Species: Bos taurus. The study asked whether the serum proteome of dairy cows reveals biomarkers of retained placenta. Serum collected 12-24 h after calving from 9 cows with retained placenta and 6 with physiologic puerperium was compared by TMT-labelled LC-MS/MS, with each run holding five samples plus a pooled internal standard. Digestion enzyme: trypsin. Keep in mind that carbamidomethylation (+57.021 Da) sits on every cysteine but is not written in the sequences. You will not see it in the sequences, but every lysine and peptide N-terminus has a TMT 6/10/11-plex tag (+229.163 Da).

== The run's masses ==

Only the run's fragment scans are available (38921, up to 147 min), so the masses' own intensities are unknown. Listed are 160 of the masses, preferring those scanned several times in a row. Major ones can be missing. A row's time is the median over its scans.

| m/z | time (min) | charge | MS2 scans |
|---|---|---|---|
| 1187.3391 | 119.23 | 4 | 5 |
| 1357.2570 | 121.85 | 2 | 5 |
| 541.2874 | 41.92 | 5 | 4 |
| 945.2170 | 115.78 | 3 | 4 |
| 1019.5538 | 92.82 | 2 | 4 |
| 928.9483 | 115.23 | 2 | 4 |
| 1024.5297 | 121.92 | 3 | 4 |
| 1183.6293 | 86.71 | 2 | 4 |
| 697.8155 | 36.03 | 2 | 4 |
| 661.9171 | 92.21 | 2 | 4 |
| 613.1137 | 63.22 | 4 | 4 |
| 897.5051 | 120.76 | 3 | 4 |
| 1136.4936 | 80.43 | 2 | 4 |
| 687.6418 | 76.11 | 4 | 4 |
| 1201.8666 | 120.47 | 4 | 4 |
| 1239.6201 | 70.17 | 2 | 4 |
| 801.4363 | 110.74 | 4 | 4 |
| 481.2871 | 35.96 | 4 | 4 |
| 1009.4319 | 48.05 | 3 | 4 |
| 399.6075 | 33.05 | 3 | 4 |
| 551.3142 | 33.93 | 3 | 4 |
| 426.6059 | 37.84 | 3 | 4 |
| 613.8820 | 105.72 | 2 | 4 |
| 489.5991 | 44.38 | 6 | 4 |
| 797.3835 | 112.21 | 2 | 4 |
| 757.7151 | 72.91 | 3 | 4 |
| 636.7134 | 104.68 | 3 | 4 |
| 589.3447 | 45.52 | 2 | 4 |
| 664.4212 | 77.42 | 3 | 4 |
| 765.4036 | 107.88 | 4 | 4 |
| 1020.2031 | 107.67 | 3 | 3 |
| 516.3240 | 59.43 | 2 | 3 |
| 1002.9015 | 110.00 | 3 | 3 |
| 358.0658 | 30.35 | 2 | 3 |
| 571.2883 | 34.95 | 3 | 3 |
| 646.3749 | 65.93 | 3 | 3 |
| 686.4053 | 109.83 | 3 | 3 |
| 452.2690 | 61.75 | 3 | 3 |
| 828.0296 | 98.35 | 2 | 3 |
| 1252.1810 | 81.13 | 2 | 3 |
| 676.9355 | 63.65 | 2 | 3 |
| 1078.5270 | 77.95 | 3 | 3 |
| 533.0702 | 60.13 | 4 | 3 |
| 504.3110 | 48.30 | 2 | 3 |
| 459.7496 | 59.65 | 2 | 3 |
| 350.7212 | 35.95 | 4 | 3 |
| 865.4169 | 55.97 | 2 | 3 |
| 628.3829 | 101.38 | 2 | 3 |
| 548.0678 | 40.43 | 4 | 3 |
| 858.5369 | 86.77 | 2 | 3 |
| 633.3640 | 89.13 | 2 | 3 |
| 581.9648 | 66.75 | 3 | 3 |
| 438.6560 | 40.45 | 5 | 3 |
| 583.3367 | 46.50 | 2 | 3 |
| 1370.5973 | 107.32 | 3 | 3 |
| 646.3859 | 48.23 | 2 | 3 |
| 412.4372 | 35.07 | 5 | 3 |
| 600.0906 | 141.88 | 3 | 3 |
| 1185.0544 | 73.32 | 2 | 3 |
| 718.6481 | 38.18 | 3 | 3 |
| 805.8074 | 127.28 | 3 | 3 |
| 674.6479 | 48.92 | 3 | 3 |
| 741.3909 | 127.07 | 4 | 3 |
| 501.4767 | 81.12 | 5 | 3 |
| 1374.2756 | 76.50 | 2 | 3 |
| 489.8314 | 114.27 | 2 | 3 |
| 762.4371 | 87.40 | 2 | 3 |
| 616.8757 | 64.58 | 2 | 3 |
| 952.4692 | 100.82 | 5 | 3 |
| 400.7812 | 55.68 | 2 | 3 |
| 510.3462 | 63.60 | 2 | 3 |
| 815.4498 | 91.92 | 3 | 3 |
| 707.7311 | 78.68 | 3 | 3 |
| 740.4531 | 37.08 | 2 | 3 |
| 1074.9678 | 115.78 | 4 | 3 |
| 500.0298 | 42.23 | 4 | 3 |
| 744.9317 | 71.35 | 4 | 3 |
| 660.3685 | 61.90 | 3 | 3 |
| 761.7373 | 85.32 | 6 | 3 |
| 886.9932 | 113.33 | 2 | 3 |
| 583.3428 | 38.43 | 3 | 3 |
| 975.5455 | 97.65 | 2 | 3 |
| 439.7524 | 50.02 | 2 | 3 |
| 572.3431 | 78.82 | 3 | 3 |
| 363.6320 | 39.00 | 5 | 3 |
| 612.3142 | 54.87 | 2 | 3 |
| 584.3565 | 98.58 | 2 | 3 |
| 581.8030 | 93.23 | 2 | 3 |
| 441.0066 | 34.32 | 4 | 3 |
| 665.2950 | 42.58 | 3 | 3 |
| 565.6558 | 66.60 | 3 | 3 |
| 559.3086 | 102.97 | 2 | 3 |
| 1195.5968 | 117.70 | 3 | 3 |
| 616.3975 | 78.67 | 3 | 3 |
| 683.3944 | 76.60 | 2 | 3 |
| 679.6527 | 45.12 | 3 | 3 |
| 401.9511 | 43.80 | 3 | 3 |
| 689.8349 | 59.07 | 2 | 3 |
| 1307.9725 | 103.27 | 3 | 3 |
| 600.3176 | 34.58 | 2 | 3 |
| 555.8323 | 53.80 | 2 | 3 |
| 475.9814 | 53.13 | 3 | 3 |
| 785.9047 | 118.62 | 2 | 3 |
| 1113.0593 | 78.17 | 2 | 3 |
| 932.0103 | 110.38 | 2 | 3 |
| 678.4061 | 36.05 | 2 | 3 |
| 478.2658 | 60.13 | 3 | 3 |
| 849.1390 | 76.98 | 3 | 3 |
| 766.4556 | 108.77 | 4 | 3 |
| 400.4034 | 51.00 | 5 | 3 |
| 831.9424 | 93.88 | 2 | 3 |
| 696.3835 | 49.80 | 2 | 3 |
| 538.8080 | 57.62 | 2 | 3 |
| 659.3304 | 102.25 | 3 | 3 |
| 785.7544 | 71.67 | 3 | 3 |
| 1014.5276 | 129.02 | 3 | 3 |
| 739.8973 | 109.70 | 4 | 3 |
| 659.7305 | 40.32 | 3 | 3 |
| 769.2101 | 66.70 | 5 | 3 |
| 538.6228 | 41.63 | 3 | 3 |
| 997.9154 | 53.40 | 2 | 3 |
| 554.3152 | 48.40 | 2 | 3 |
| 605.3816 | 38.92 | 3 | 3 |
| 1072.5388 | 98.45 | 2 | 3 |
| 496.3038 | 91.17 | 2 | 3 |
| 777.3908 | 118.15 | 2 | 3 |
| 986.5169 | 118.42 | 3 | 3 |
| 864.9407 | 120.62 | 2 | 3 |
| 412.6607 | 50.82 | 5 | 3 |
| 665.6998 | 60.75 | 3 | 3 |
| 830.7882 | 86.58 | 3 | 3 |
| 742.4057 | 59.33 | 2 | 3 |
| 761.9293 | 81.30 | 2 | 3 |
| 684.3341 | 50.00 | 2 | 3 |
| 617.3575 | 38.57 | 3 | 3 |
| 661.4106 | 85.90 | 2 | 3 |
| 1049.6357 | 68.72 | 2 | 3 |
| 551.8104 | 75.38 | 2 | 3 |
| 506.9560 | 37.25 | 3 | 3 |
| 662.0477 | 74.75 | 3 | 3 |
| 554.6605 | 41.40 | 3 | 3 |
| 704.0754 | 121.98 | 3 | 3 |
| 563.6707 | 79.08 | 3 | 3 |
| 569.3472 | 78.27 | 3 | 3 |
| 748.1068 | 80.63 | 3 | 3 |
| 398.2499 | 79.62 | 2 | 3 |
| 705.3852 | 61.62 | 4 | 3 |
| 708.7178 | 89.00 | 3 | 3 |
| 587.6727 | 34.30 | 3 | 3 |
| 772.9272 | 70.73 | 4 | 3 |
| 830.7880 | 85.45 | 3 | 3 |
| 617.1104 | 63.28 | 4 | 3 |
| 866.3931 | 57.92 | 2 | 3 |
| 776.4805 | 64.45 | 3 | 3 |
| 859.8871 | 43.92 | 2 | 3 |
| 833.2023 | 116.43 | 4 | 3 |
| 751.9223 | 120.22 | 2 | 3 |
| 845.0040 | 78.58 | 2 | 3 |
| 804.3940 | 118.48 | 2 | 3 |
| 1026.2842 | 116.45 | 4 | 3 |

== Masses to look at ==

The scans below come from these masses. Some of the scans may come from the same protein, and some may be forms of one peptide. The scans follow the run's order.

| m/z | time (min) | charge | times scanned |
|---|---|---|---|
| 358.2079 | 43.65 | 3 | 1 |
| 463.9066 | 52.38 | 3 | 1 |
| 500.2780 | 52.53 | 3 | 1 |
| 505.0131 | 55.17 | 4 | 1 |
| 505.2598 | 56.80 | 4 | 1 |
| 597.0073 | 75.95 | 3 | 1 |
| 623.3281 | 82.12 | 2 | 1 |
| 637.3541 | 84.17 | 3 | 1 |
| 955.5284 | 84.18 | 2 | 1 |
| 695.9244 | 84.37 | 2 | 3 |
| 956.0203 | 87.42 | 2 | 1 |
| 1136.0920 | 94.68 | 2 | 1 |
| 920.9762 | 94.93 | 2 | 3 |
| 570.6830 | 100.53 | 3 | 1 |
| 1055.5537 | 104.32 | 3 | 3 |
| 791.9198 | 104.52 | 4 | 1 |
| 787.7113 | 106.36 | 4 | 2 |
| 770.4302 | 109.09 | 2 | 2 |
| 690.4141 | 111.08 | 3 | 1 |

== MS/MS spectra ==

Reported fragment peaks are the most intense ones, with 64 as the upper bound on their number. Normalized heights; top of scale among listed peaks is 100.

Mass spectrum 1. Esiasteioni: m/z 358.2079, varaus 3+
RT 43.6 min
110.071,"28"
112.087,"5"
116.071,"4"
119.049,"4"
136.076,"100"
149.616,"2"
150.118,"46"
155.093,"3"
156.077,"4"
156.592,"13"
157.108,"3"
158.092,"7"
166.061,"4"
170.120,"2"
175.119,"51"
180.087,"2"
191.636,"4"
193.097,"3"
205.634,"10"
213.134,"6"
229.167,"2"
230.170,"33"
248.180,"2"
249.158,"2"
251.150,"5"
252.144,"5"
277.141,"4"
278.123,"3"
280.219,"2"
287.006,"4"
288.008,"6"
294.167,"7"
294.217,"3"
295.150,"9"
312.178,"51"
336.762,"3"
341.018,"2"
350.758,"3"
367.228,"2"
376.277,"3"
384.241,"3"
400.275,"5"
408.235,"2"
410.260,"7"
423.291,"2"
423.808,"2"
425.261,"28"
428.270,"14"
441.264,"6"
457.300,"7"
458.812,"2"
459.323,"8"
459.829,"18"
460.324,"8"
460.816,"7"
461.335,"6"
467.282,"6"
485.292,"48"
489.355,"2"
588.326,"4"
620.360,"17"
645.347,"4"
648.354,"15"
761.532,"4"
Ions assigned: imm(H) = 110.071, imm(R-NH3) = 112.087, imm(Y) = 136.076, y2++ = 156.592, y1-H2O+ = 157.108, y1-NH3+ = 158.092, y1+ = 175.119, y3++ = 213.134, cleaved tag = 230.170, IH internal = 251.150, y2-H2O+ = 294.167, y2-NH3+ = 295.150, y2+ = 312.178, a2+ = 400.275, y3-NH3+ = 408.235, b2-H2O+ = 410.260, y3+ = 425.261, b2+ = 428.270, a3+ = 457.300, b3-H2O+ = 467.282, b3+ = 485.292, y4+ = 588.326, a4+ = 620.360, y5+ = 645.347, b4+ = 648.354
Proposed peptide: PTGYIHR
P(correct): 0.98
Protein: Histidine-rich glycoprotein (BTHRG, Q9BGU1)

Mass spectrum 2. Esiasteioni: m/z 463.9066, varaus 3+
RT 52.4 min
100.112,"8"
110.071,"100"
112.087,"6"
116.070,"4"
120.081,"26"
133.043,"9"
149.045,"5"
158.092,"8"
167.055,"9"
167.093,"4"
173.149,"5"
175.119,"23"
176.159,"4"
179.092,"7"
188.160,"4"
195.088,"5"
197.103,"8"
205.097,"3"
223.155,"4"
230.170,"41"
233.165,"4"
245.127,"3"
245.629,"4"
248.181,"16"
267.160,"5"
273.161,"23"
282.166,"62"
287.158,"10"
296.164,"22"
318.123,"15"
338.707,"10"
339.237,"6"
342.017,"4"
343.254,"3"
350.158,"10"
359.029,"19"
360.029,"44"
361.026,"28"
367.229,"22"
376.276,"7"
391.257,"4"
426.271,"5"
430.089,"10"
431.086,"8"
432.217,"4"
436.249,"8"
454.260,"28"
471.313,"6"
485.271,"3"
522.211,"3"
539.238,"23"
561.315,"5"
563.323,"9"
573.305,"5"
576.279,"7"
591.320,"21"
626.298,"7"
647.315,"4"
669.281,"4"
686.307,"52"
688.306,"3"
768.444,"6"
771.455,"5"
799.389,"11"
Ions assigned: imm(H) = 110.071, imm(R-NH3) = 112.087, imm(F) = 120.081, imm(C(cam)) = 133.043, y1-NH3+ = 158.092, y1+ = 175.119, FG internal = 205.097, cleaved tag = 230.170, b3-H2O++ = 287.158, b3++ = 296.164, y2-NH3+ = 318.123, a1+ = 339.237, b1+ = 367.229, b2-H2O+ = 436.249, b2+ = 454.260, y4-NH3+ = 522.211, y4+ = 539.238, a3+ = 563.323, b3-H2O+ = 573.305, b3+ = 591.320, y5-NH3+ = 669.281, y5+ = 686.307, y6+ = 799.389
Proposed peptide: HSHIFGFCR
P(correct): 0.99
Protein: Histidine-rich glycoprotein (BTHRG, Q9BGU1)

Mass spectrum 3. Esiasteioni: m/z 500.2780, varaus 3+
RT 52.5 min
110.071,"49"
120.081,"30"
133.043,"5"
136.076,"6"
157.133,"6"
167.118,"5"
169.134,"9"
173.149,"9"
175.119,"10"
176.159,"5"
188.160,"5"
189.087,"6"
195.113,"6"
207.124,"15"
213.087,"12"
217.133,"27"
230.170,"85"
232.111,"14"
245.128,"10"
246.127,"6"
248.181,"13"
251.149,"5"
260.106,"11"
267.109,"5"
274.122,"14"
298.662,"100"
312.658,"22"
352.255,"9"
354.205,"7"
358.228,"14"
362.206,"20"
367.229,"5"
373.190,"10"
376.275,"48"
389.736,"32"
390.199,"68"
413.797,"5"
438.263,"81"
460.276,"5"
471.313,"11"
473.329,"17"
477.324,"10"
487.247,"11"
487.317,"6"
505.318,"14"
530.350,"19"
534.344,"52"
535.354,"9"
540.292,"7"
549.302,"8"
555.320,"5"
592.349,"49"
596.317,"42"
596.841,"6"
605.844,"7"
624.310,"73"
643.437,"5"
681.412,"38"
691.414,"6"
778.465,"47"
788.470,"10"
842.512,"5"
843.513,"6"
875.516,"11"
Ions assigned: imm(H) = 110.071, imm(F) = 120.081, imm(C(cam)) = 133.043, PP-CO internal = 167.118, PP internal = 195.113, PF-CO internal = 217.133, cleaved tag = 230.170, PF internal = 245.128, b3++ = 312.658, a1+ = 362.206, y1+ = 376.275, y5++ = 389.736, b1+ = 390.199, y6++ = 438.263, y2+ = 477.324, b2+ = 487.247, y3+ = 534.344, y8++ = 555.320, a3+ = 596.317, b3+ = 624.310, y4+ = 681.412, y5+ = 778.465, y6+ = 875.516
Proposed peptide: CPHPPFGTK
P(correct): 0.99
Protein: Histidine-rich glycoprotein (BTHRG, Q9BGU1)

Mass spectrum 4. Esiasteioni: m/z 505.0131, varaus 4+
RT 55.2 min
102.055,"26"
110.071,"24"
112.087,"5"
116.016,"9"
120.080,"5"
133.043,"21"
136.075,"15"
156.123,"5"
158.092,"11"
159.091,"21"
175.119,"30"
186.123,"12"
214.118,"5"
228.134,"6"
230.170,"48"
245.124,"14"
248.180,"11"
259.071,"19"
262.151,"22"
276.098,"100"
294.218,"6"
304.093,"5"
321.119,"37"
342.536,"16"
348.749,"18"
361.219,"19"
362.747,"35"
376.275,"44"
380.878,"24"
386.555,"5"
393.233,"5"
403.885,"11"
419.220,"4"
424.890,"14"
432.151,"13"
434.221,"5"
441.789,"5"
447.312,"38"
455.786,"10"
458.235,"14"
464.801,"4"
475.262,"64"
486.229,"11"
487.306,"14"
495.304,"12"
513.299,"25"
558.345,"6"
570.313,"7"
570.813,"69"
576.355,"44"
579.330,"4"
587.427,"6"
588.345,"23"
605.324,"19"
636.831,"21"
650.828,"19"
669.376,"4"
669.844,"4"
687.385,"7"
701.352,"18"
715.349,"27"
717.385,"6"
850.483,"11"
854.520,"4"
Ions assigned: imm(E) = 102.055, imm(H) = 110.071, imm(R-NH3) = 112.087, imm(C(cam)) = 133.043, y1-NH3+ = 158.092, imm(W) = 159.091, y1+ = 175.119, NV-CO internal = 186.123, NV internal = 214.118, LN internal = 228.134, cleaved tag = 230.170, y2-NH3+ = 245.124, y2+ = 262.151, b1++ = 294.218, b4+++ = 342.536, y3+ = 361.219, b2++ = 362.747, b5+++ = 380.878, b6+++ = 434.221, b3++ = 455.786, y4-NH3+ = 458.235, y4+ = 475.262, b4++ = 513.299, b5++ = 570.813, b1+ = 587.427, y5+ = 588.345, b6++ = 650.828, b7++ = 715.349, y6+ = 717.385
Proposed peptide: KHWDDCELNVSR
P(correct): 0.99
Protein: Histidine-rich glycoprotein (BTHRG, Q9BGU1)

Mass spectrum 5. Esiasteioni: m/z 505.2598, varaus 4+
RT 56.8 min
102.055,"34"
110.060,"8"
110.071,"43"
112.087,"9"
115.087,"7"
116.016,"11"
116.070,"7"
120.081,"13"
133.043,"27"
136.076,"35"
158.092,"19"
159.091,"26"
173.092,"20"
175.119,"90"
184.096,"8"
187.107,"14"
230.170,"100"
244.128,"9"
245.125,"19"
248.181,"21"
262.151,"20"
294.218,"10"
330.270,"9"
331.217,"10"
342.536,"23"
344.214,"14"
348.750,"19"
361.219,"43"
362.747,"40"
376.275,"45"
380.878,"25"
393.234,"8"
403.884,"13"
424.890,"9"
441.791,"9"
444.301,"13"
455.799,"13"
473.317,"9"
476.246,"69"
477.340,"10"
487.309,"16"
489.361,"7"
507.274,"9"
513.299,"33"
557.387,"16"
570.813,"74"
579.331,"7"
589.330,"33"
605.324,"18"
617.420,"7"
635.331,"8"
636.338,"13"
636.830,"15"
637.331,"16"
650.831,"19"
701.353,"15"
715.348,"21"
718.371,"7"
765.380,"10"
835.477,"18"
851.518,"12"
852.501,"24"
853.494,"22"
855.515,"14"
Relative to scan 4, the neutral mass is about 0.99 Da heavier. The peaks in common include that scan's b4+++, b5++, b5+++, b6++, b7++, y1+, y2+ and y3+. Moved by the same mass: scan 4's y4+ to 476.246, y5+ to 589.330, y6+ to 718.371.
Ions assigned: imm(E) = 102.055, imm(H) = 110.071, imm(R-NH3) = 112.087, imm(C(cam)) = 133.043, y1-NH3+ = 158.092, imm(W) = 159.091, y1+ = 175.119, VS internal = 187.107, cleaved tag = 230.170, y2-NH3+ = 245.125, y2+ = 262.151, b1++ = 294.218, b4+++ = 342.536, y3+ = 361.219, b2++ = 362.747, b5+++ = 380.878, y4+ = 476.246, b4++ = 513.299, b5++ = 570.813, y5+ = 589.330, b6++ = 650.831, b7++ = 715.348, y6+ = 718.371
Proposed peptide: KHWDDCELN[+0.9840]VSR
P(correct): 0.99
Protein: Histidine-rich glycoprotein (BTHRG, Q9BGU1)

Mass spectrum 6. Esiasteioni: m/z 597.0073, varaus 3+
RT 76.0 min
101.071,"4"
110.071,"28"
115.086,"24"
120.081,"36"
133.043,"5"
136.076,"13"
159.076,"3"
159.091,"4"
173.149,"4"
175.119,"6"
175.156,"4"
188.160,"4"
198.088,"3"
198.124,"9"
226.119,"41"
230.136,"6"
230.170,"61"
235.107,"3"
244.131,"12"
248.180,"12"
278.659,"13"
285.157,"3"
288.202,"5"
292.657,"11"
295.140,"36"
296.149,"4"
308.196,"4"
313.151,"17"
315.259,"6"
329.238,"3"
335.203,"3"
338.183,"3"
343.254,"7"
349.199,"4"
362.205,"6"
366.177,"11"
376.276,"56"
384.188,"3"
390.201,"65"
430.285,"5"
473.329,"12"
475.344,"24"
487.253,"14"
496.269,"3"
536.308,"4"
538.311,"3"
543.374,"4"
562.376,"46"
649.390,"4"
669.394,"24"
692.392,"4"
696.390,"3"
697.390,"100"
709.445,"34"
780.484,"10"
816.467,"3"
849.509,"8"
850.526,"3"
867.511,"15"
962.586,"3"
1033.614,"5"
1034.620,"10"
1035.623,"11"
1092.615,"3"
Ions assigned: imm(Q) = 101.071, imm(F) = 120.081, imm(C(cam)) = 133.043, SA internal = 159.076, PQ-CO internal = 198.124, PQ internal = 226.119, cleaved tag = 230.170, FS internal = 235.107, PQS-H2O internal = 295.140, PPL internal = 308.196, PQS internal = 313.151, a1+ = 362.205, y1+ = 376.276, PQSA internal = 384.188, b1+ = 390.201, y2+ = 475.344, b2+ = 487.253, y3+ = 562.376, a4+ = 669.394, b4+ = 697.390, y4+ = 709.445, y5+ = 780.484, y6-H2O+ = 849.509, y6+ = 867.511, y8+ = 1092.615
Proposed peptide: CPPLPQSAFSVK
P(correct): 0.99
Protein: Protein HP-25 homolog 1 (Q2KIX7)

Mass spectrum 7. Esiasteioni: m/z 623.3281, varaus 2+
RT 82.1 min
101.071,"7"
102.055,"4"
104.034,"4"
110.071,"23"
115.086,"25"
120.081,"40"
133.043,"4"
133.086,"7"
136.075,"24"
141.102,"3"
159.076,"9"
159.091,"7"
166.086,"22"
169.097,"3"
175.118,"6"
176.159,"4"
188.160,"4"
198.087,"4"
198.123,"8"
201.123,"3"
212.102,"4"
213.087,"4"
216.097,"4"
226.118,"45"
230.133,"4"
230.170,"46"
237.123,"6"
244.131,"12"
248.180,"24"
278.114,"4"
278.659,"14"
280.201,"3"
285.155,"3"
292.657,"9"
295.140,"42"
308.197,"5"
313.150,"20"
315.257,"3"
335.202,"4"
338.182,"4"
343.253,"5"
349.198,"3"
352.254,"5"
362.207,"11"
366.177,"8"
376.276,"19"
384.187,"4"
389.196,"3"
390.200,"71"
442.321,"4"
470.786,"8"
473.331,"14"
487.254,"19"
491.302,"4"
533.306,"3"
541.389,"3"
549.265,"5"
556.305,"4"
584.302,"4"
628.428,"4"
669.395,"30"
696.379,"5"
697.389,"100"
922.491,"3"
Relative to scan 6, the neutral mass is about 543.36 Da lighter. Shared peaks include that scan's b1+, b2+ and b4+. Moved by the same mass: that scan's y4+ to 166.086 (y1+ here), y5+ to 237.123 (y2+ here), y8+ to 549.265 (y5+ here).
Ions assigned: imm(Q) = 101.071, imm(F) = 120.081, imm(C(cam)) = 133.043, y1+ = 166.086, cleaved tag = 230.170, y2+ = 237.123, PQS-H2O internal = 295.140, PPL internal = 308.197, PQS internal = 313.150, a1+ = 362.207, PQSA internal = 384.187, b1+ = 390.200, b2+ = 487.254, PPLPQ internal = 533.306, y5+ = 549.265, a3+ = 556.305, b3+ = 584.302, a4+ = 669.395, b4+ = 697.389
Proposed peptide: CPPLPQSAF
P(correct): 0.99
Protein: Protein HP-25 homolog 1 (Q2KIX7)

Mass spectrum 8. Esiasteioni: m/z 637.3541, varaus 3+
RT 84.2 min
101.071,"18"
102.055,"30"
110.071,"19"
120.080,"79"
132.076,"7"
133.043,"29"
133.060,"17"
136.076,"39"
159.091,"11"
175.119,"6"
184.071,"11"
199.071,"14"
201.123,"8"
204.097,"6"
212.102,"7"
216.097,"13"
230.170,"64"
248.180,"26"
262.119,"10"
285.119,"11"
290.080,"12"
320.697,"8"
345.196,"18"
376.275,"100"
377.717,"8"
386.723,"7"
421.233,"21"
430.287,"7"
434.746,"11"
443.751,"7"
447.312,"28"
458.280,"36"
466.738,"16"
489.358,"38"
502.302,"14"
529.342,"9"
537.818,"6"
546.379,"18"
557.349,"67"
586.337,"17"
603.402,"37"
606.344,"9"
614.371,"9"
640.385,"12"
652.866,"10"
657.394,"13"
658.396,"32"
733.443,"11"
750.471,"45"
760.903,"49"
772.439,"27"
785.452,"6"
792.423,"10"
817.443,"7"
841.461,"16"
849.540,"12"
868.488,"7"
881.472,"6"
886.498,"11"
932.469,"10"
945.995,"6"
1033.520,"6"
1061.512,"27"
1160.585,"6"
Ions assigned: imm(E) = 102.055, imm(F) = 120.080, imm(C(cam)) = 133.043, VT internal = 201.123, TN internal = 216.097, cleaved tag = 230.170, FN internal = 262.119, CE internal = 290.080, b1+ = 345.196, y1+ = 376.275, a2+ = 430.287, b2+ = 458.280, y2+ = 489.358, b3+ = 557.349, y3+ = 603.402, b4-H2O+ = 640.385, b4+ = 658.396, y4-NH3+ = 733.443, y4+ = 750.471, b5+ = 772.439, y5+ = 849.540, b6+ = 932.469, a7+ = 1033.520, b7+ = 1061.512, b8+ = 1160.585
Proposed peptide: DIVTNCEVFNLK
P(correct): 0.99
Protein: Histidine-rich glycoprotein (BTHRG, Q9BGU1)

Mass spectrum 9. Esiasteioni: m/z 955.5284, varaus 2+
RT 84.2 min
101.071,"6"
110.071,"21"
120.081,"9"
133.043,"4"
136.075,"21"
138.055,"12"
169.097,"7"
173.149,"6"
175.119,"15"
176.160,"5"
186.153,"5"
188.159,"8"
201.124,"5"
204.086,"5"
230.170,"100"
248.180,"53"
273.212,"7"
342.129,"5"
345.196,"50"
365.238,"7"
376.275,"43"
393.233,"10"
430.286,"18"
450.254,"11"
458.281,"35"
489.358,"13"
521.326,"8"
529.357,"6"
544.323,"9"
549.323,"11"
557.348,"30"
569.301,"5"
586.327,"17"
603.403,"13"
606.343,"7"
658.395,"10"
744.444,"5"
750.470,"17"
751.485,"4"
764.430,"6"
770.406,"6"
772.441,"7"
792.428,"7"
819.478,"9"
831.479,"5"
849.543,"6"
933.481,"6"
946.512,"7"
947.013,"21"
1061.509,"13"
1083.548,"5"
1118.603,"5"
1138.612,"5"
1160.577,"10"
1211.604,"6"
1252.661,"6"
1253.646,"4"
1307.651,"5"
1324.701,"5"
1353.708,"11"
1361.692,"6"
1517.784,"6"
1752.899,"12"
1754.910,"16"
The same neutral mass as scan 8, in a different charge state and at about the same time. The peaks in common include that scan's b5+, b7+, b8+, y1+, y2+, y3+, y4+ and y5+.
Ions assigned: imm(F) = 120.081, imm(C(cam)) = 133.043, VT internal = 201.124, cleaved tag = 230.170, b1+ = 345.196, y1+ = 376.275, a2+ = 430.286, b2+ = 458.281, y2+ = 489.358, a3+ = 529.357, b3+ = 557.348, y3+ = 603.403, b4+ = 658.395, a5+ = 744.444, y4+ = 750.470, b5+ = 772.441, y5+ = 849.543, parent-H2O++ = 946.512, parent-NH3++ = 947.013, b7+ = 1061.509, y7+ = 1138.612, b8+ = 1160.577, y8+ = 1252.661, b9+ = 1307.651, y9+ = 1353.708
Proposed peptide: DIVTNCEVFNLK
P(correct): 0.99
Protein: Histidine-rich glycoprotein (BTHRG, Q9BGU1)

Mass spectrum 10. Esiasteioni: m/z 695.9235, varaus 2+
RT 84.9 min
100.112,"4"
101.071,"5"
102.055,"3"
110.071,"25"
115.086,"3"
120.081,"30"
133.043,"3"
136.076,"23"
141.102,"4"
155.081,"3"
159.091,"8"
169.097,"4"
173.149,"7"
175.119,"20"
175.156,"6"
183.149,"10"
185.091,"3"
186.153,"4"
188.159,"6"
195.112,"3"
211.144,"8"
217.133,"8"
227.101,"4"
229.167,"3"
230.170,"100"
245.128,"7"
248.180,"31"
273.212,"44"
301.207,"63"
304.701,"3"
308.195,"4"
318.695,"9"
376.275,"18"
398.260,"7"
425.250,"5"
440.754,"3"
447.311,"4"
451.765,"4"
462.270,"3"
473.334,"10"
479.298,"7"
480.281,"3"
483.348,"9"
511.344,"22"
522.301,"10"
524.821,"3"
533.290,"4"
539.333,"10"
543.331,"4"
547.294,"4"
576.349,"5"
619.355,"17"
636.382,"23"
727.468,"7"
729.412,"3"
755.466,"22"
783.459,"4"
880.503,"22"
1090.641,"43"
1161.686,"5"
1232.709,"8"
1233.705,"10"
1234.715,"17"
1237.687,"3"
Ions assigned: imm(F) = 120.081, PG internal = 155.081, y1+ = 175.119, PL-CO internal = 183.149, PP internal = 195.112, PL internal = 211.144, PF-CO internal = 217.133, cleaved tag = 230.170, PF internal = 245.128, a1+ = 273.212, b1+ = 301.207, PLP internal = 308.195, y6++ = 318.695, b2+ = 398.260, y4-NH3+ = 425.250, y8++ = 440.754, PPPGL internal = 462.270, a3+ = 483.348, b3+ = 511.344, y5-NH3+ = 522.301, y5+ = 539.333, y6-NH3+ = 619.355, y6+ = 636.382, a5+ = 727.468, b5+ = 755.466, y8+ = 880.503, y10+ = 1090.641
Proposed peptide: APLPFPPPGLR
P(correct): 0.99
Protein: Histidine-rich glycoprotein (BTHRG, Q9BGU1)

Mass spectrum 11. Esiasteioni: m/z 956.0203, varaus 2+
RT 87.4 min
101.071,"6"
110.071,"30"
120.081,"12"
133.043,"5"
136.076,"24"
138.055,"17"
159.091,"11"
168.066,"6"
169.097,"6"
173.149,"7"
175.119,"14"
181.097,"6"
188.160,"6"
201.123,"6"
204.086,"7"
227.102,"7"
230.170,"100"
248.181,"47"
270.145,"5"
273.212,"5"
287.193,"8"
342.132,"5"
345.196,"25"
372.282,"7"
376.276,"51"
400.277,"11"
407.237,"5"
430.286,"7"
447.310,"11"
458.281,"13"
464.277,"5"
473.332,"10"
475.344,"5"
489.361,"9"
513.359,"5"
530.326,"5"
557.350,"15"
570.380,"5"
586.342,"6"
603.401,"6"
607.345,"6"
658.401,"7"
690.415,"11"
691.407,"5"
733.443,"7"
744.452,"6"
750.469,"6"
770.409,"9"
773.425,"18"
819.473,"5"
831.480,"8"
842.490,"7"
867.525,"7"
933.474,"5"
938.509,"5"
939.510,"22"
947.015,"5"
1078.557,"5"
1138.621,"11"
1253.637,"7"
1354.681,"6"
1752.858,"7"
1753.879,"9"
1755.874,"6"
Compared with scan 9, this peptide measures about 0.98 Da heavier. The peaks in common include scan 9's b2+, b3+, b4+, y1+, y2+, y3+, y4+ and y7+. Shifted by that mass: scan 9's b5+ to 773.425, y8+ to 1253.637, y9+ to 1354.681.
Ions assigned: imm(F) = 120.081, imm(C(cam)) = 133.043, cleaved tag = 230.170, b1+ = 345.196, y1+ = 376.276, a2+ = 430.286, b2+ = 458.281, y2+ = 489.361, b3+ = 557.350, y3+ = 603.401, b4+ = 658.401, y4-NH3+ = 733.443, y4+ = 750.469, b5+ = 773.425, parent-H2O++ = 947.015, y7+ = 1138.621, y8+ = 1253.637, y9+ = 1354.681
Proposed peptide: DIVTN[+0.9840]CEVFNLK
P(correct): 0.99
Protein: Histidine-rich glycoprotein (BTHRG, Q9BGU1)

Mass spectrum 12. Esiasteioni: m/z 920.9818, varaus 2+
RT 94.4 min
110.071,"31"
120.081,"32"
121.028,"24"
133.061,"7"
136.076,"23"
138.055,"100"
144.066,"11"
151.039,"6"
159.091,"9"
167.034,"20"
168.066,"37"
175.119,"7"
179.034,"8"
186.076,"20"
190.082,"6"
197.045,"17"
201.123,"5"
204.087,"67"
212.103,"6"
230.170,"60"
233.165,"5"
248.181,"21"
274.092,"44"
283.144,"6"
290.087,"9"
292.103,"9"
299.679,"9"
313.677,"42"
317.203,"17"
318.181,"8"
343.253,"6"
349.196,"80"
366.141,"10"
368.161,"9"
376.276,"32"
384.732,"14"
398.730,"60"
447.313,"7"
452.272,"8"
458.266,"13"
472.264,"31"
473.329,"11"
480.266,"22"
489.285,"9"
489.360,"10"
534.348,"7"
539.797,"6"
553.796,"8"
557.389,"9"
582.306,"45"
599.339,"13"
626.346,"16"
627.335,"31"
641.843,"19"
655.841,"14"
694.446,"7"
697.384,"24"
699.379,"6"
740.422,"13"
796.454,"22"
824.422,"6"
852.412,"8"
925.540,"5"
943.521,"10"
Ions assigned: imm(H) = 110.071, imm(F) = 120.081, y1+ = 133.061, imm(Y) = 136.076, y2+ = 190.082, cleaved tag = 230.170, AVF internal = 318.181, FYG internal = 368.161, b7++ = 472.264, b3+ = 489.285, b8++ = 553.796, b9++ = 582.306, b4+ = 626.346, b10++ = 655.841, b5+ = 697.384, b6+ = 796.454, b7+ = 943.521
Proposed peptide: GTTHAVFYGFLLNGN selected as M+1
P(correct): 0.80
Not ruled out: GTTHAVFYGFLLN[+0.9840]GN (prob. 0.20)
Protein: Protein HP-25 homolog 1 (Q2KIX7)

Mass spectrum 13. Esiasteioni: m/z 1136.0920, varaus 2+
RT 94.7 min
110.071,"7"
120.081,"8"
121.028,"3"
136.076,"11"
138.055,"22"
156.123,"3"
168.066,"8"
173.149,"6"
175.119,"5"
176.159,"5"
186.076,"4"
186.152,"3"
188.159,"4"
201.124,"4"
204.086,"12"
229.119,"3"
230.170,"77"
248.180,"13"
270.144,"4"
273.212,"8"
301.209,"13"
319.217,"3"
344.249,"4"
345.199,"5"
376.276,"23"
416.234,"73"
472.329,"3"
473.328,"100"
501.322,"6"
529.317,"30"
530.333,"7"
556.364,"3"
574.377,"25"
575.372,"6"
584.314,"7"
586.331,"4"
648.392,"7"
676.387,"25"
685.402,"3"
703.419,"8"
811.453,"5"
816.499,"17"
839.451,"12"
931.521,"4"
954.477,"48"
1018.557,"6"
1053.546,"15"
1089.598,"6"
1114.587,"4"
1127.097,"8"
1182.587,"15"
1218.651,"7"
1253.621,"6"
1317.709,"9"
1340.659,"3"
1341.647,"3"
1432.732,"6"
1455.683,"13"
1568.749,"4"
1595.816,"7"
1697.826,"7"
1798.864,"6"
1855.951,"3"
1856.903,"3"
Ions assigned: imm(F) = 120.081, imm(Y) = 136.076, DL-CO internal = 201.124, DL internal = 229.119, cleaved tag = 230.170, a1+ = 273.212, b1+ = 301.209, y1+ = 376.276, b2+ = 416.234, y2+ = 473.328, a3+ = 501.322, b3+ = 529.317, y3-H2O+ = 556.364, y3+ = 574.377, a4+ = 648.392, b4+ = 676.387, y4-H2O+ = 685.402, y4+ = 703.419, a5+ = 811.453, y5+ = 816.499, b5+ = 839.451, y6+ = 931.521, b6+ = 954.477, y7+ = 1018.557, b7+ = 1053.546, y8+ = 1089.598, parent-H2O++ = 1127.097, b8+ = 1182.587, y9+ = 1218.651, b9+ = 1253.621, y10+ = 1317.709, b10+ = 1340.659, y11+ = 1432.732, b11+ = 1455.683, b13+ = 1697.826, b14+ = 1798.864, y14+ = 1855.951
Proposed peptide: ADLFYDVEASDLETPK
P(correct): 0.99
Protein: Histidine-rich glycoprotein (BTHRG, Q9BGU1)

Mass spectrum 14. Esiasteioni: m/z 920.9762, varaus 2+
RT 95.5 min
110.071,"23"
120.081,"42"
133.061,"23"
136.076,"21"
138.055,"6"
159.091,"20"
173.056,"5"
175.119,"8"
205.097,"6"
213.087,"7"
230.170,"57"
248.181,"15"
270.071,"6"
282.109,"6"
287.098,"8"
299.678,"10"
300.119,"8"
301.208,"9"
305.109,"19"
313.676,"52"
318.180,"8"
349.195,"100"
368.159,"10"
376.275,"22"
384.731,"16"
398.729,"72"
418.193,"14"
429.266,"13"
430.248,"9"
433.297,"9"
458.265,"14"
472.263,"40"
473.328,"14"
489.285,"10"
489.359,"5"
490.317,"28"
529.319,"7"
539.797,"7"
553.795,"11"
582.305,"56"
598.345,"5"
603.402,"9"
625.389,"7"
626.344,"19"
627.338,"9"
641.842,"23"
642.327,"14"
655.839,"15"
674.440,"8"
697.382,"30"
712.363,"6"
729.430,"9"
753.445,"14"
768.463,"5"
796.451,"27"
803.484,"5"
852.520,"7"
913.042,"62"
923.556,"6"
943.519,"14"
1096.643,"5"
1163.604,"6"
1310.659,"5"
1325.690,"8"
Ions assigned: imm(H) = 110.071, imm(F) = 120.081, y1+ = 133.061, imm(Y) = 136.076, y2-NH3+ = 173.056, cleaved tag = 230.170, y3-H2O+ = 287.098, y3+ = 305.109, AVF internal = 318.180, FYG internal = 368.159, y4+ = 418.193, b7++ = 472.263, b3+ = 489.285, b8++ = 553.795, b9++ = 582.305, b4+ = 626.344, b10++ = 655.839, b5+ = 697.382, b6+ = 796.451, b7+ = 943.519, b9+ = 1163.604
Proposed peptide: GTTHAVFYGFLLN[+0.9840]GN
P(correct): 0.90
Protein: Protein HP-25 homolog 1 (Q2KIX7)

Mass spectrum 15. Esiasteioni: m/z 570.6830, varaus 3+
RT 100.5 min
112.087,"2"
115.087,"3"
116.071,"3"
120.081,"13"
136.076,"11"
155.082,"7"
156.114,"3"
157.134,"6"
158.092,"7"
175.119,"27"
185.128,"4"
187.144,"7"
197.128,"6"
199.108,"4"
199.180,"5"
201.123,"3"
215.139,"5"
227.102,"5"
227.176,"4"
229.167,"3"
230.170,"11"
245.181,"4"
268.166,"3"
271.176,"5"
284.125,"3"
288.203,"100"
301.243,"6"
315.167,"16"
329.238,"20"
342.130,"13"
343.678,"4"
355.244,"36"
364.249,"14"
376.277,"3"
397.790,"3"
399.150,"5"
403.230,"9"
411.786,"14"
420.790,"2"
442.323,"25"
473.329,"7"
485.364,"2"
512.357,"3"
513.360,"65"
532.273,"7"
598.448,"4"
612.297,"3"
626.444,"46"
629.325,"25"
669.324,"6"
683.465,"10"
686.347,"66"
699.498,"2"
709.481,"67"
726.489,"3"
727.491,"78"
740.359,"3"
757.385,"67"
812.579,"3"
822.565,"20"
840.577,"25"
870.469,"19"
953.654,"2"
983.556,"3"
Ions assigned: imm(R-NH3) = 112.087, GP internal = 155.082, IA-CO internal = 157.134, y1-NH3+ = 158.092, y1+ = 175.119, IA internal = 185.128, IT-CO internal = 187.144, IT-H2O internal = 197.128, PE-CO internal = 199.108, LL-CO internal = 199.180, IT internal = 215.139, PE internal = 227.102, LL internal = 227.176, cleaved tag = 230.170, y2-NH3+ = 271.176, GPE internal = 284.125, y2+ = 288.203, a1+ = 301.243, y5++ = 315.167, b1+ = 329.238, PED internal = 342.130, y6++ = 343.678, GPED internal = 399.150, y3+ = 403.230, b2+ = 442.323, a3+ = 485.364, b3+ = 513.360, y4+ = 532.273, a4+ = 598.448, y5-NH3+ = 612.297, b4+ = 626.444, y5+ = 629.325, y6-NH3+ = 669.324, y6+ = 686.347, a5+ = 699.498, b5-H2O+ = 709.481, b5+ = 727.491, y7-NH3+ = 740.359, y7+ = 757.385, a6+ = 812.579, b6-H2O+ = 822.565, b6+ = 840.577, y8+ = 870.469, b7+ = 953.654, y9+ = 983.556
Proposed peptide: VIAITLLAGPEDLR
P(correct): 0.99
Protein: Histidine-rich glycoprotein (BTHRG, Q9BGU1)

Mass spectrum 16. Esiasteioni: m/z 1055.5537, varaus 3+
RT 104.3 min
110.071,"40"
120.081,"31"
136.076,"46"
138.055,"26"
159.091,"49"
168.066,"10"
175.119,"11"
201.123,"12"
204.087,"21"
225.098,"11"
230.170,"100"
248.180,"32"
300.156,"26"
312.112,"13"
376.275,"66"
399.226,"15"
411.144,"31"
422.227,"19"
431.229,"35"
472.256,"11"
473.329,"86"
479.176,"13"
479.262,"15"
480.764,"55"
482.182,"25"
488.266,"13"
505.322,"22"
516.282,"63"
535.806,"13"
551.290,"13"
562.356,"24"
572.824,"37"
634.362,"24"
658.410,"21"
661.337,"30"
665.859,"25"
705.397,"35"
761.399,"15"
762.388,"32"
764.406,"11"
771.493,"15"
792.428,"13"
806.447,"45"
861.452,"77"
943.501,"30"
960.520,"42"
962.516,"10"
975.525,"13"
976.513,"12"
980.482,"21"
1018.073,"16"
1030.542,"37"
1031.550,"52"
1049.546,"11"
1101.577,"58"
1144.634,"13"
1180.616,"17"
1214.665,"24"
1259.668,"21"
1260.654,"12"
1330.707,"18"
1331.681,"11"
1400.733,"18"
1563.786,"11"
Ions assigned: imm(H) = 110.071, imm(Y) = 136.076, imm(W) = 159.091, TV internal = 201.123, SH internal = 225.098, cleaved tag = 230.170, ALD internal = 300.156, y1+ = 376.275, VALD internal = 399.226, y6++ = 472.256, y2+ = 505.322, y8++ = 551.290, y3+ = 634.362, b4+ = 661.337, y4+ = 705.397, b5+ = 762.388, y5+ = 806.447, b6+ = 861.452, y6+ = 943.501, b7+ = 960.520, y7+ = 1030.542, b8+ = 1031.550, parent-H2O+++ = 1049.546, y8+ = 1101.577, b9+ = 1144.634, y9+ = 1214.665, b10+ = 1259.668, b11+ = 1330.707, y10+ = 1400.733, y11+ = 1563.786
Proposed peptide: STQDTVVALDALSAYWIASHTAEEK
P(correct): 0.75

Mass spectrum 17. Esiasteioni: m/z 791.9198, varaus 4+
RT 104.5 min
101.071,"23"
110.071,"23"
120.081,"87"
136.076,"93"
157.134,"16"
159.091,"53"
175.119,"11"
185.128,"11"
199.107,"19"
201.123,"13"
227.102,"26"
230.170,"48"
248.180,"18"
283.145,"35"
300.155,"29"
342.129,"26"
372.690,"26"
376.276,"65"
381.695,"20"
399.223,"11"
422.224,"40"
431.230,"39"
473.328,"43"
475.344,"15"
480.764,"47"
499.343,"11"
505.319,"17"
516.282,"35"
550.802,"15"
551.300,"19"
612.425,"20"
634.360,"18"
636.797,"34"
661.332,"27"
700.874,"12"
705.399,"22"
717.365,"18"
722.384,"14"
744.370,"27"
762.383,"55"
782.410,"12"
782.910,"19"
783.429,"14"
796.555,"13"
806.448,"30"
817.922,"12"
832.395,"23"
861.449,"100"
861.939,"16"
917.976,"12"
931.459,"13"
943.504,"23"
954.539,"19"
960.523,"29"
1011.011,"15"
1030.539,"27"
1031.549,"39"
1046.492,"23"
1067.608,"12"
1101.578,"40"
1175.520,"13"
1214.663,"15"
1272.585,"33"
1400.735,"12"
Ions assigned: imm(Q) = 101.071, imm(H) = 110.071, imm(Y) = 136.076, AL-CO internal = 157.134, imm(W) = 159.091, AL internal = 185.128, TV internal = 201.123, cleaved tag = 230.170, ALD internal = 300.155, y1+ = 376.276, VALD internal = 399.223, y2+ = 505.319, y8++ = 551.300, y3+ = 634.360, b4+ = 661.332, y10++ = 700.874, y4+ = 705.399, b5-H2O+ = 744.370, b5+ = 762.383, y11++ = 782.410, y11++ isotope = 782.910, y5+ = 806.448, y12++ = 817.922, b6+ = 861.449, y14++ = 917.976, y6+ = 943.504, b7+ = 960.523, y16++ = 1011.011, y7+ = 1030.539, b8+ = 1031.549, y8+ = 1101.578, y9+ = 1214.663, y10+ = 1400.735
Proposed peptide: STQDTVVALDALSAYWIASHTAEEK
P(correct): 0.75

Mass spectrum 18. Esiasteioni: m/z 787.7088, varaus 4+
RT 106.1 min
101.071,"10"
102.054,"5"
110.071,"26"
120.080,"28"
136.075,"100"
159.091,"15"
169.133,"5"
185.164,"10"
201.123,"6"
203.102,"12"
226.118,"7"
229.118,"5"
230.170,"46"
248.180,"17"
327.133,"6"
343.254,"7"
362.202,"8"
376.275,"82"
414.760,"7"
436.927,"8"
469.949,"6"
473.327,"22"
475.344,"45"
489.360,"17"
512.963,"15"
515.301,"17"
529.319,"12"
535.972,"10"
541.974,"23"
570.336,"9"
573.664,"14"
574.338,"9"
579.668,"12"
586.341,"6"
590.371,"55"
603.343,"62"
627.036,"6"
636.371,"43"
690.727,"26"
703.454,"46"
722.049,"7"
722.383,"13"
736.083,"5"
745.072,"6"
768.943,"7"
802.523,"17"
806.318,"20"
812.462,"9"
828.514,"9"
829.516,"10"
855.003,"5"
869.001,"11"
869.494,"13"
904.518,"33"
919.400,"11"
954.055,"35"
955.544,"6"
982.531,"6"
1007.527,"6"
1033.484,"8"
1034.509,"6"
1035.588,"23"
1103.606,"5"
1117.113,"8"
Ions assigned: imm(E) = 102.054, imm(H) = 110.071, imm(Y) = 136.075, SI internal = 201.123, LD internal = 229.118, cleaved tag = 230.170, YY internal = 327.133, b5++ = 362.202, y1+ = 376.275, b8+++ = 436.927, b9+++ = 469.949, y2+ = 475.344, b10+++ = 512.963, b3+ = 515.301, b11+++ = 541.974, b12+++ = 579.668, b4+ = 586.341, y3+ = 590.371, b13+++ = 603.343, b14+++ = 636.371, b15+++ = 690.727, y4+ = 703.454, b16+++ = 745.072, b10++ = 768.943, y5+ = 802.523, b11++ = 812.462, b12++ = 869.001, b13++ = 904.518, b14++ = 954.055, b15++ = 1035.588, b16++ = 1117.113
Proposed peptide: VADAHLDKVESIAVYYLVLDVK
P(correct): 0.99
Protein: Histidine-rich glycoprotein (BTHRG, Q9BGU1)

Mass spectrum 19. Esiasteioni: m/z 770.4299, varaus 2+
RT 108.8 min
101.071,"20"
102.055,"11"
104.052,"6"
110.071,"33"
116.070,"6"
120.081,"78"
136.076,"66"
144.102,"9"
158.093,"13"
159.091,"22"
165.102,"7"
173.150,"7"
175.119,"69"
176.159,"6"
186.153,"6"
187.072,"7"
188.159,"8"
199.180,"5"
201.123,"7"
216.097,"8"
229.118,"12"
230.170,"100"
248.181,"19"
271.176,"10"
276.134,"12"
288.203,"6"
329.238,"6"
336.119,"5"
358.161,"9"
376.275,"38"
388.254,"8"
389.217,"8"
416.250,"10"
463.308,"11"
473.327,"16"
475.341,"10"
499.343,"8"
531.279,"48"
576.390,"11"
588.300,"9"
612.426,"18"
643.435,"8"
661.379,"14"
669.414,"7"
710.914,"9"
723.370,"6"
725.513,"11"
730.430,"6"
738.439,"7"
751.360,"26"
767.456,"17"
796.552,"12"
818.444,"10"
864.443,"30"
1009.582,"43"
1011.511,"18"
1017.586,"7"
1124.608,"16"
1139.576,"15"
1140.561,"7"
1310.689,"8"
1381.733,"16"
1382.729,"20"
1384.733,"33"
Ions assigned: imm(Q) = 101.071, imm(F) = 120.081, imm(Y) = 136.076, y1-NH3+ = 158.093, imm(W) = 159.091, y1+ = 175.119, cleaved tag = 230.170, y2-NH3+ = 271.176, FQ internal = 276.134, y2+ = 288.203, DGY internal = 336.119, a1+ = 388.254, LFQ internal = 389.217, b1+ = 416.250, b2+ = 531.279, b3+ = 588.300, a4+ = 723.370, b4+ = 751.360, b5+ = 864.443, y8+ = 1009.582, b6+ = 1011.511, y9+ = 1124.608, b7+ = 1139.576
Proposed peptide: WDGYLFQLLR
P(correct): 0.99
Protein: Histidine-rich glycoprotein (BTHRG, Q9BGU1)

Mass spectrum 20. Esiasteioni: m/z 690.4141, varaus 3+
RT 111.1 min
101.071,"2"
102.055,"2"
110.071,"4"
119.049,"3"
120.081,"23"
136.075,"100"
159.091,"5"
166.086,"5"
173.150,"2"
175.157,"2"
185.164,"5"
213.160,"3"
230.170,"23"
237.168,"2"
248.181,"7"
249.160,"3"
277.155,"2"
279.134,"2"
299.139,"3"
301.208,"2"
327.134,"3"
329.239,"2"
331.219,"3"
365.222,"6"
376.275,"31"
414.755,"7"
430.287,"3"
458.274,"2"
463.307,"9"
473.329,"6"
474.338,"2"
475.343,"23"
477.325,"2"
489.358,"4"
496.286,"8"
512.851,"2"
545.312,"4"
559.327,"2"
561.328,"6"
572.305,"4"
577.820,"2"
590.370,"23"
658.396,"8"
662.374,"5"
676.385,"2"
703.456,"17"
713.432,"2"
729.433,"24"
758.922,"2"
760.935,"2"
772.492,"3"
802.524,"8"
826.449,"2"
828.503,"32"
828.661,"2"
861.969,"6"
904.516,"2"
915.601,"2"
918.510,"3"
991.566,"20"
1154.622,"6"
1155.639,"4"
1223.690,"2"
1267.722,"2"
Compared with scan 18, the neutral mass is about 1078.59 Da lighter. The peaks in common include that scan's y1+, y2+, y3+, y4+ and y5+.
Ions assigned: imm(E) = 102.055, imm(Y) = 136.075, LV-CO internal = 185.164, LV internal = 213.160, cleaved tag = 230.170, YL-CO internal = 249.160, YL internal = 277.155, YY-CO internal = 299.139, YY internal = 327.134, b1+ = 329.239, y1+ = 376.275, a2+ = 430.287, b2+ = 458.274, y2+ = 475.343, b3+ = 545.312, y3+ = 590.370, b4+ = 658.396, y4+ = 703.456, b5+ = 729.433, y5+ = 802.524, b6+ = 828.503, y6+ = 915.601, b7+ = 991.566, b8+ = 1154.622, b9+ = 1267.722
Proposed peptide: VESIAVYYLVLDVK
P(correct): 0.99
Protein: Histidine-rich glycoprotein (BTHRG, Q9BGU1)

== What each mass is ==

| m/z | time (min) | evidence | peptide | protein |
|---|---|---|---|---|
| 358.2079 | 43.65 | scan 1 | PTGYIHR | BTHRG |
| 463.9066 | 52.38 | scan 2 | HSHIFGFCR | BTHRG |
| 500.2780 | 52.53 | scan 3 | CPHPPFGTK | BTHRG |
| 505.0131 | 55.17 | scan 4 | KHWDDCELNVSR | BTHRG |
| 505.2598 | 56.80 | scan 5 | KHWDDCELN[+0.9840]VSR | BTHRG |
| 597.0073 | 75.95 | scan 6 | CPPLPQSAFSVK | Protein HP-25 homolog 1 (Q2KIX7) |
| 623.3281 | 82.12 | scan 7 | CPPLPQSAF | Protein HP-25 homolog 1 (Q2KIX7) |
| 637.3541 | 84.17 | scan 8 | DIVTNCEVFNLK | BTHRG |
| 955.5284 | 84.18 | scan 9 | DIVTNCEVFNLK | BTHRG |
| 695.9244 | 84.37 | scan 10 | APLPFPPPGLR | BTHRG |
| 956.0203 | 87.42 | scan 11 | DIVTN[+0.9840]CEVFNLK | BTHRG |
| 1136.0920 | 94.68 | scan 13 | ADLFYDVEASDLETPK | BTHRG |
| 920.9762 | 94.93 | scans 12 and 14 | GTTHAVFYGFLLN[+0.9840]GN | Protein HP-25 homolog 1 (Q2KIX7) |
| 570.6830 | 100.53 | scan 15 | VIAITLLAGPEDLR | BTHRG |
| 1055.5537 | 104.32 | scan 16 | STQDTVVALDALSAYWIASHTAEEK (uncertain) | - |
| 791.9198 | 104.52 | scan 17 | STQDTVVALDALSAYWIASHTAEEK (uncertain) | - |
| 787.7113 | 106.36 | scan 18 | VADAHLDKVESIAVYYLVLDVK | BTHRG |
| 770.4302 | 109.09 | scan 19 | WDGYLFQLLR | BTHRG |
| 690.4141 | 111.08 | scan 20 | VESIAVYYLVLDVK | BTHRG |

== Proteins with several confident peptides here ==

- Scans 1, 2, 3, 4, 5, 8, 9, 10, 11, 13, 15, 18, 19 and 20: 11 peptides of Histidine-rich glycoprotein (BTHRG, Q9BGU1). These scans cover residues 46-77, 87-98, 110-123, 214-250, 319-338 and 475-481 of its 546 residues.
- Scans 6, 7, 12 and 14: 3 peptides of Protein HP-25 homolog 1 (Q2KIX7). These scans cover residues 81-92 and 198-212 of its 212 residues.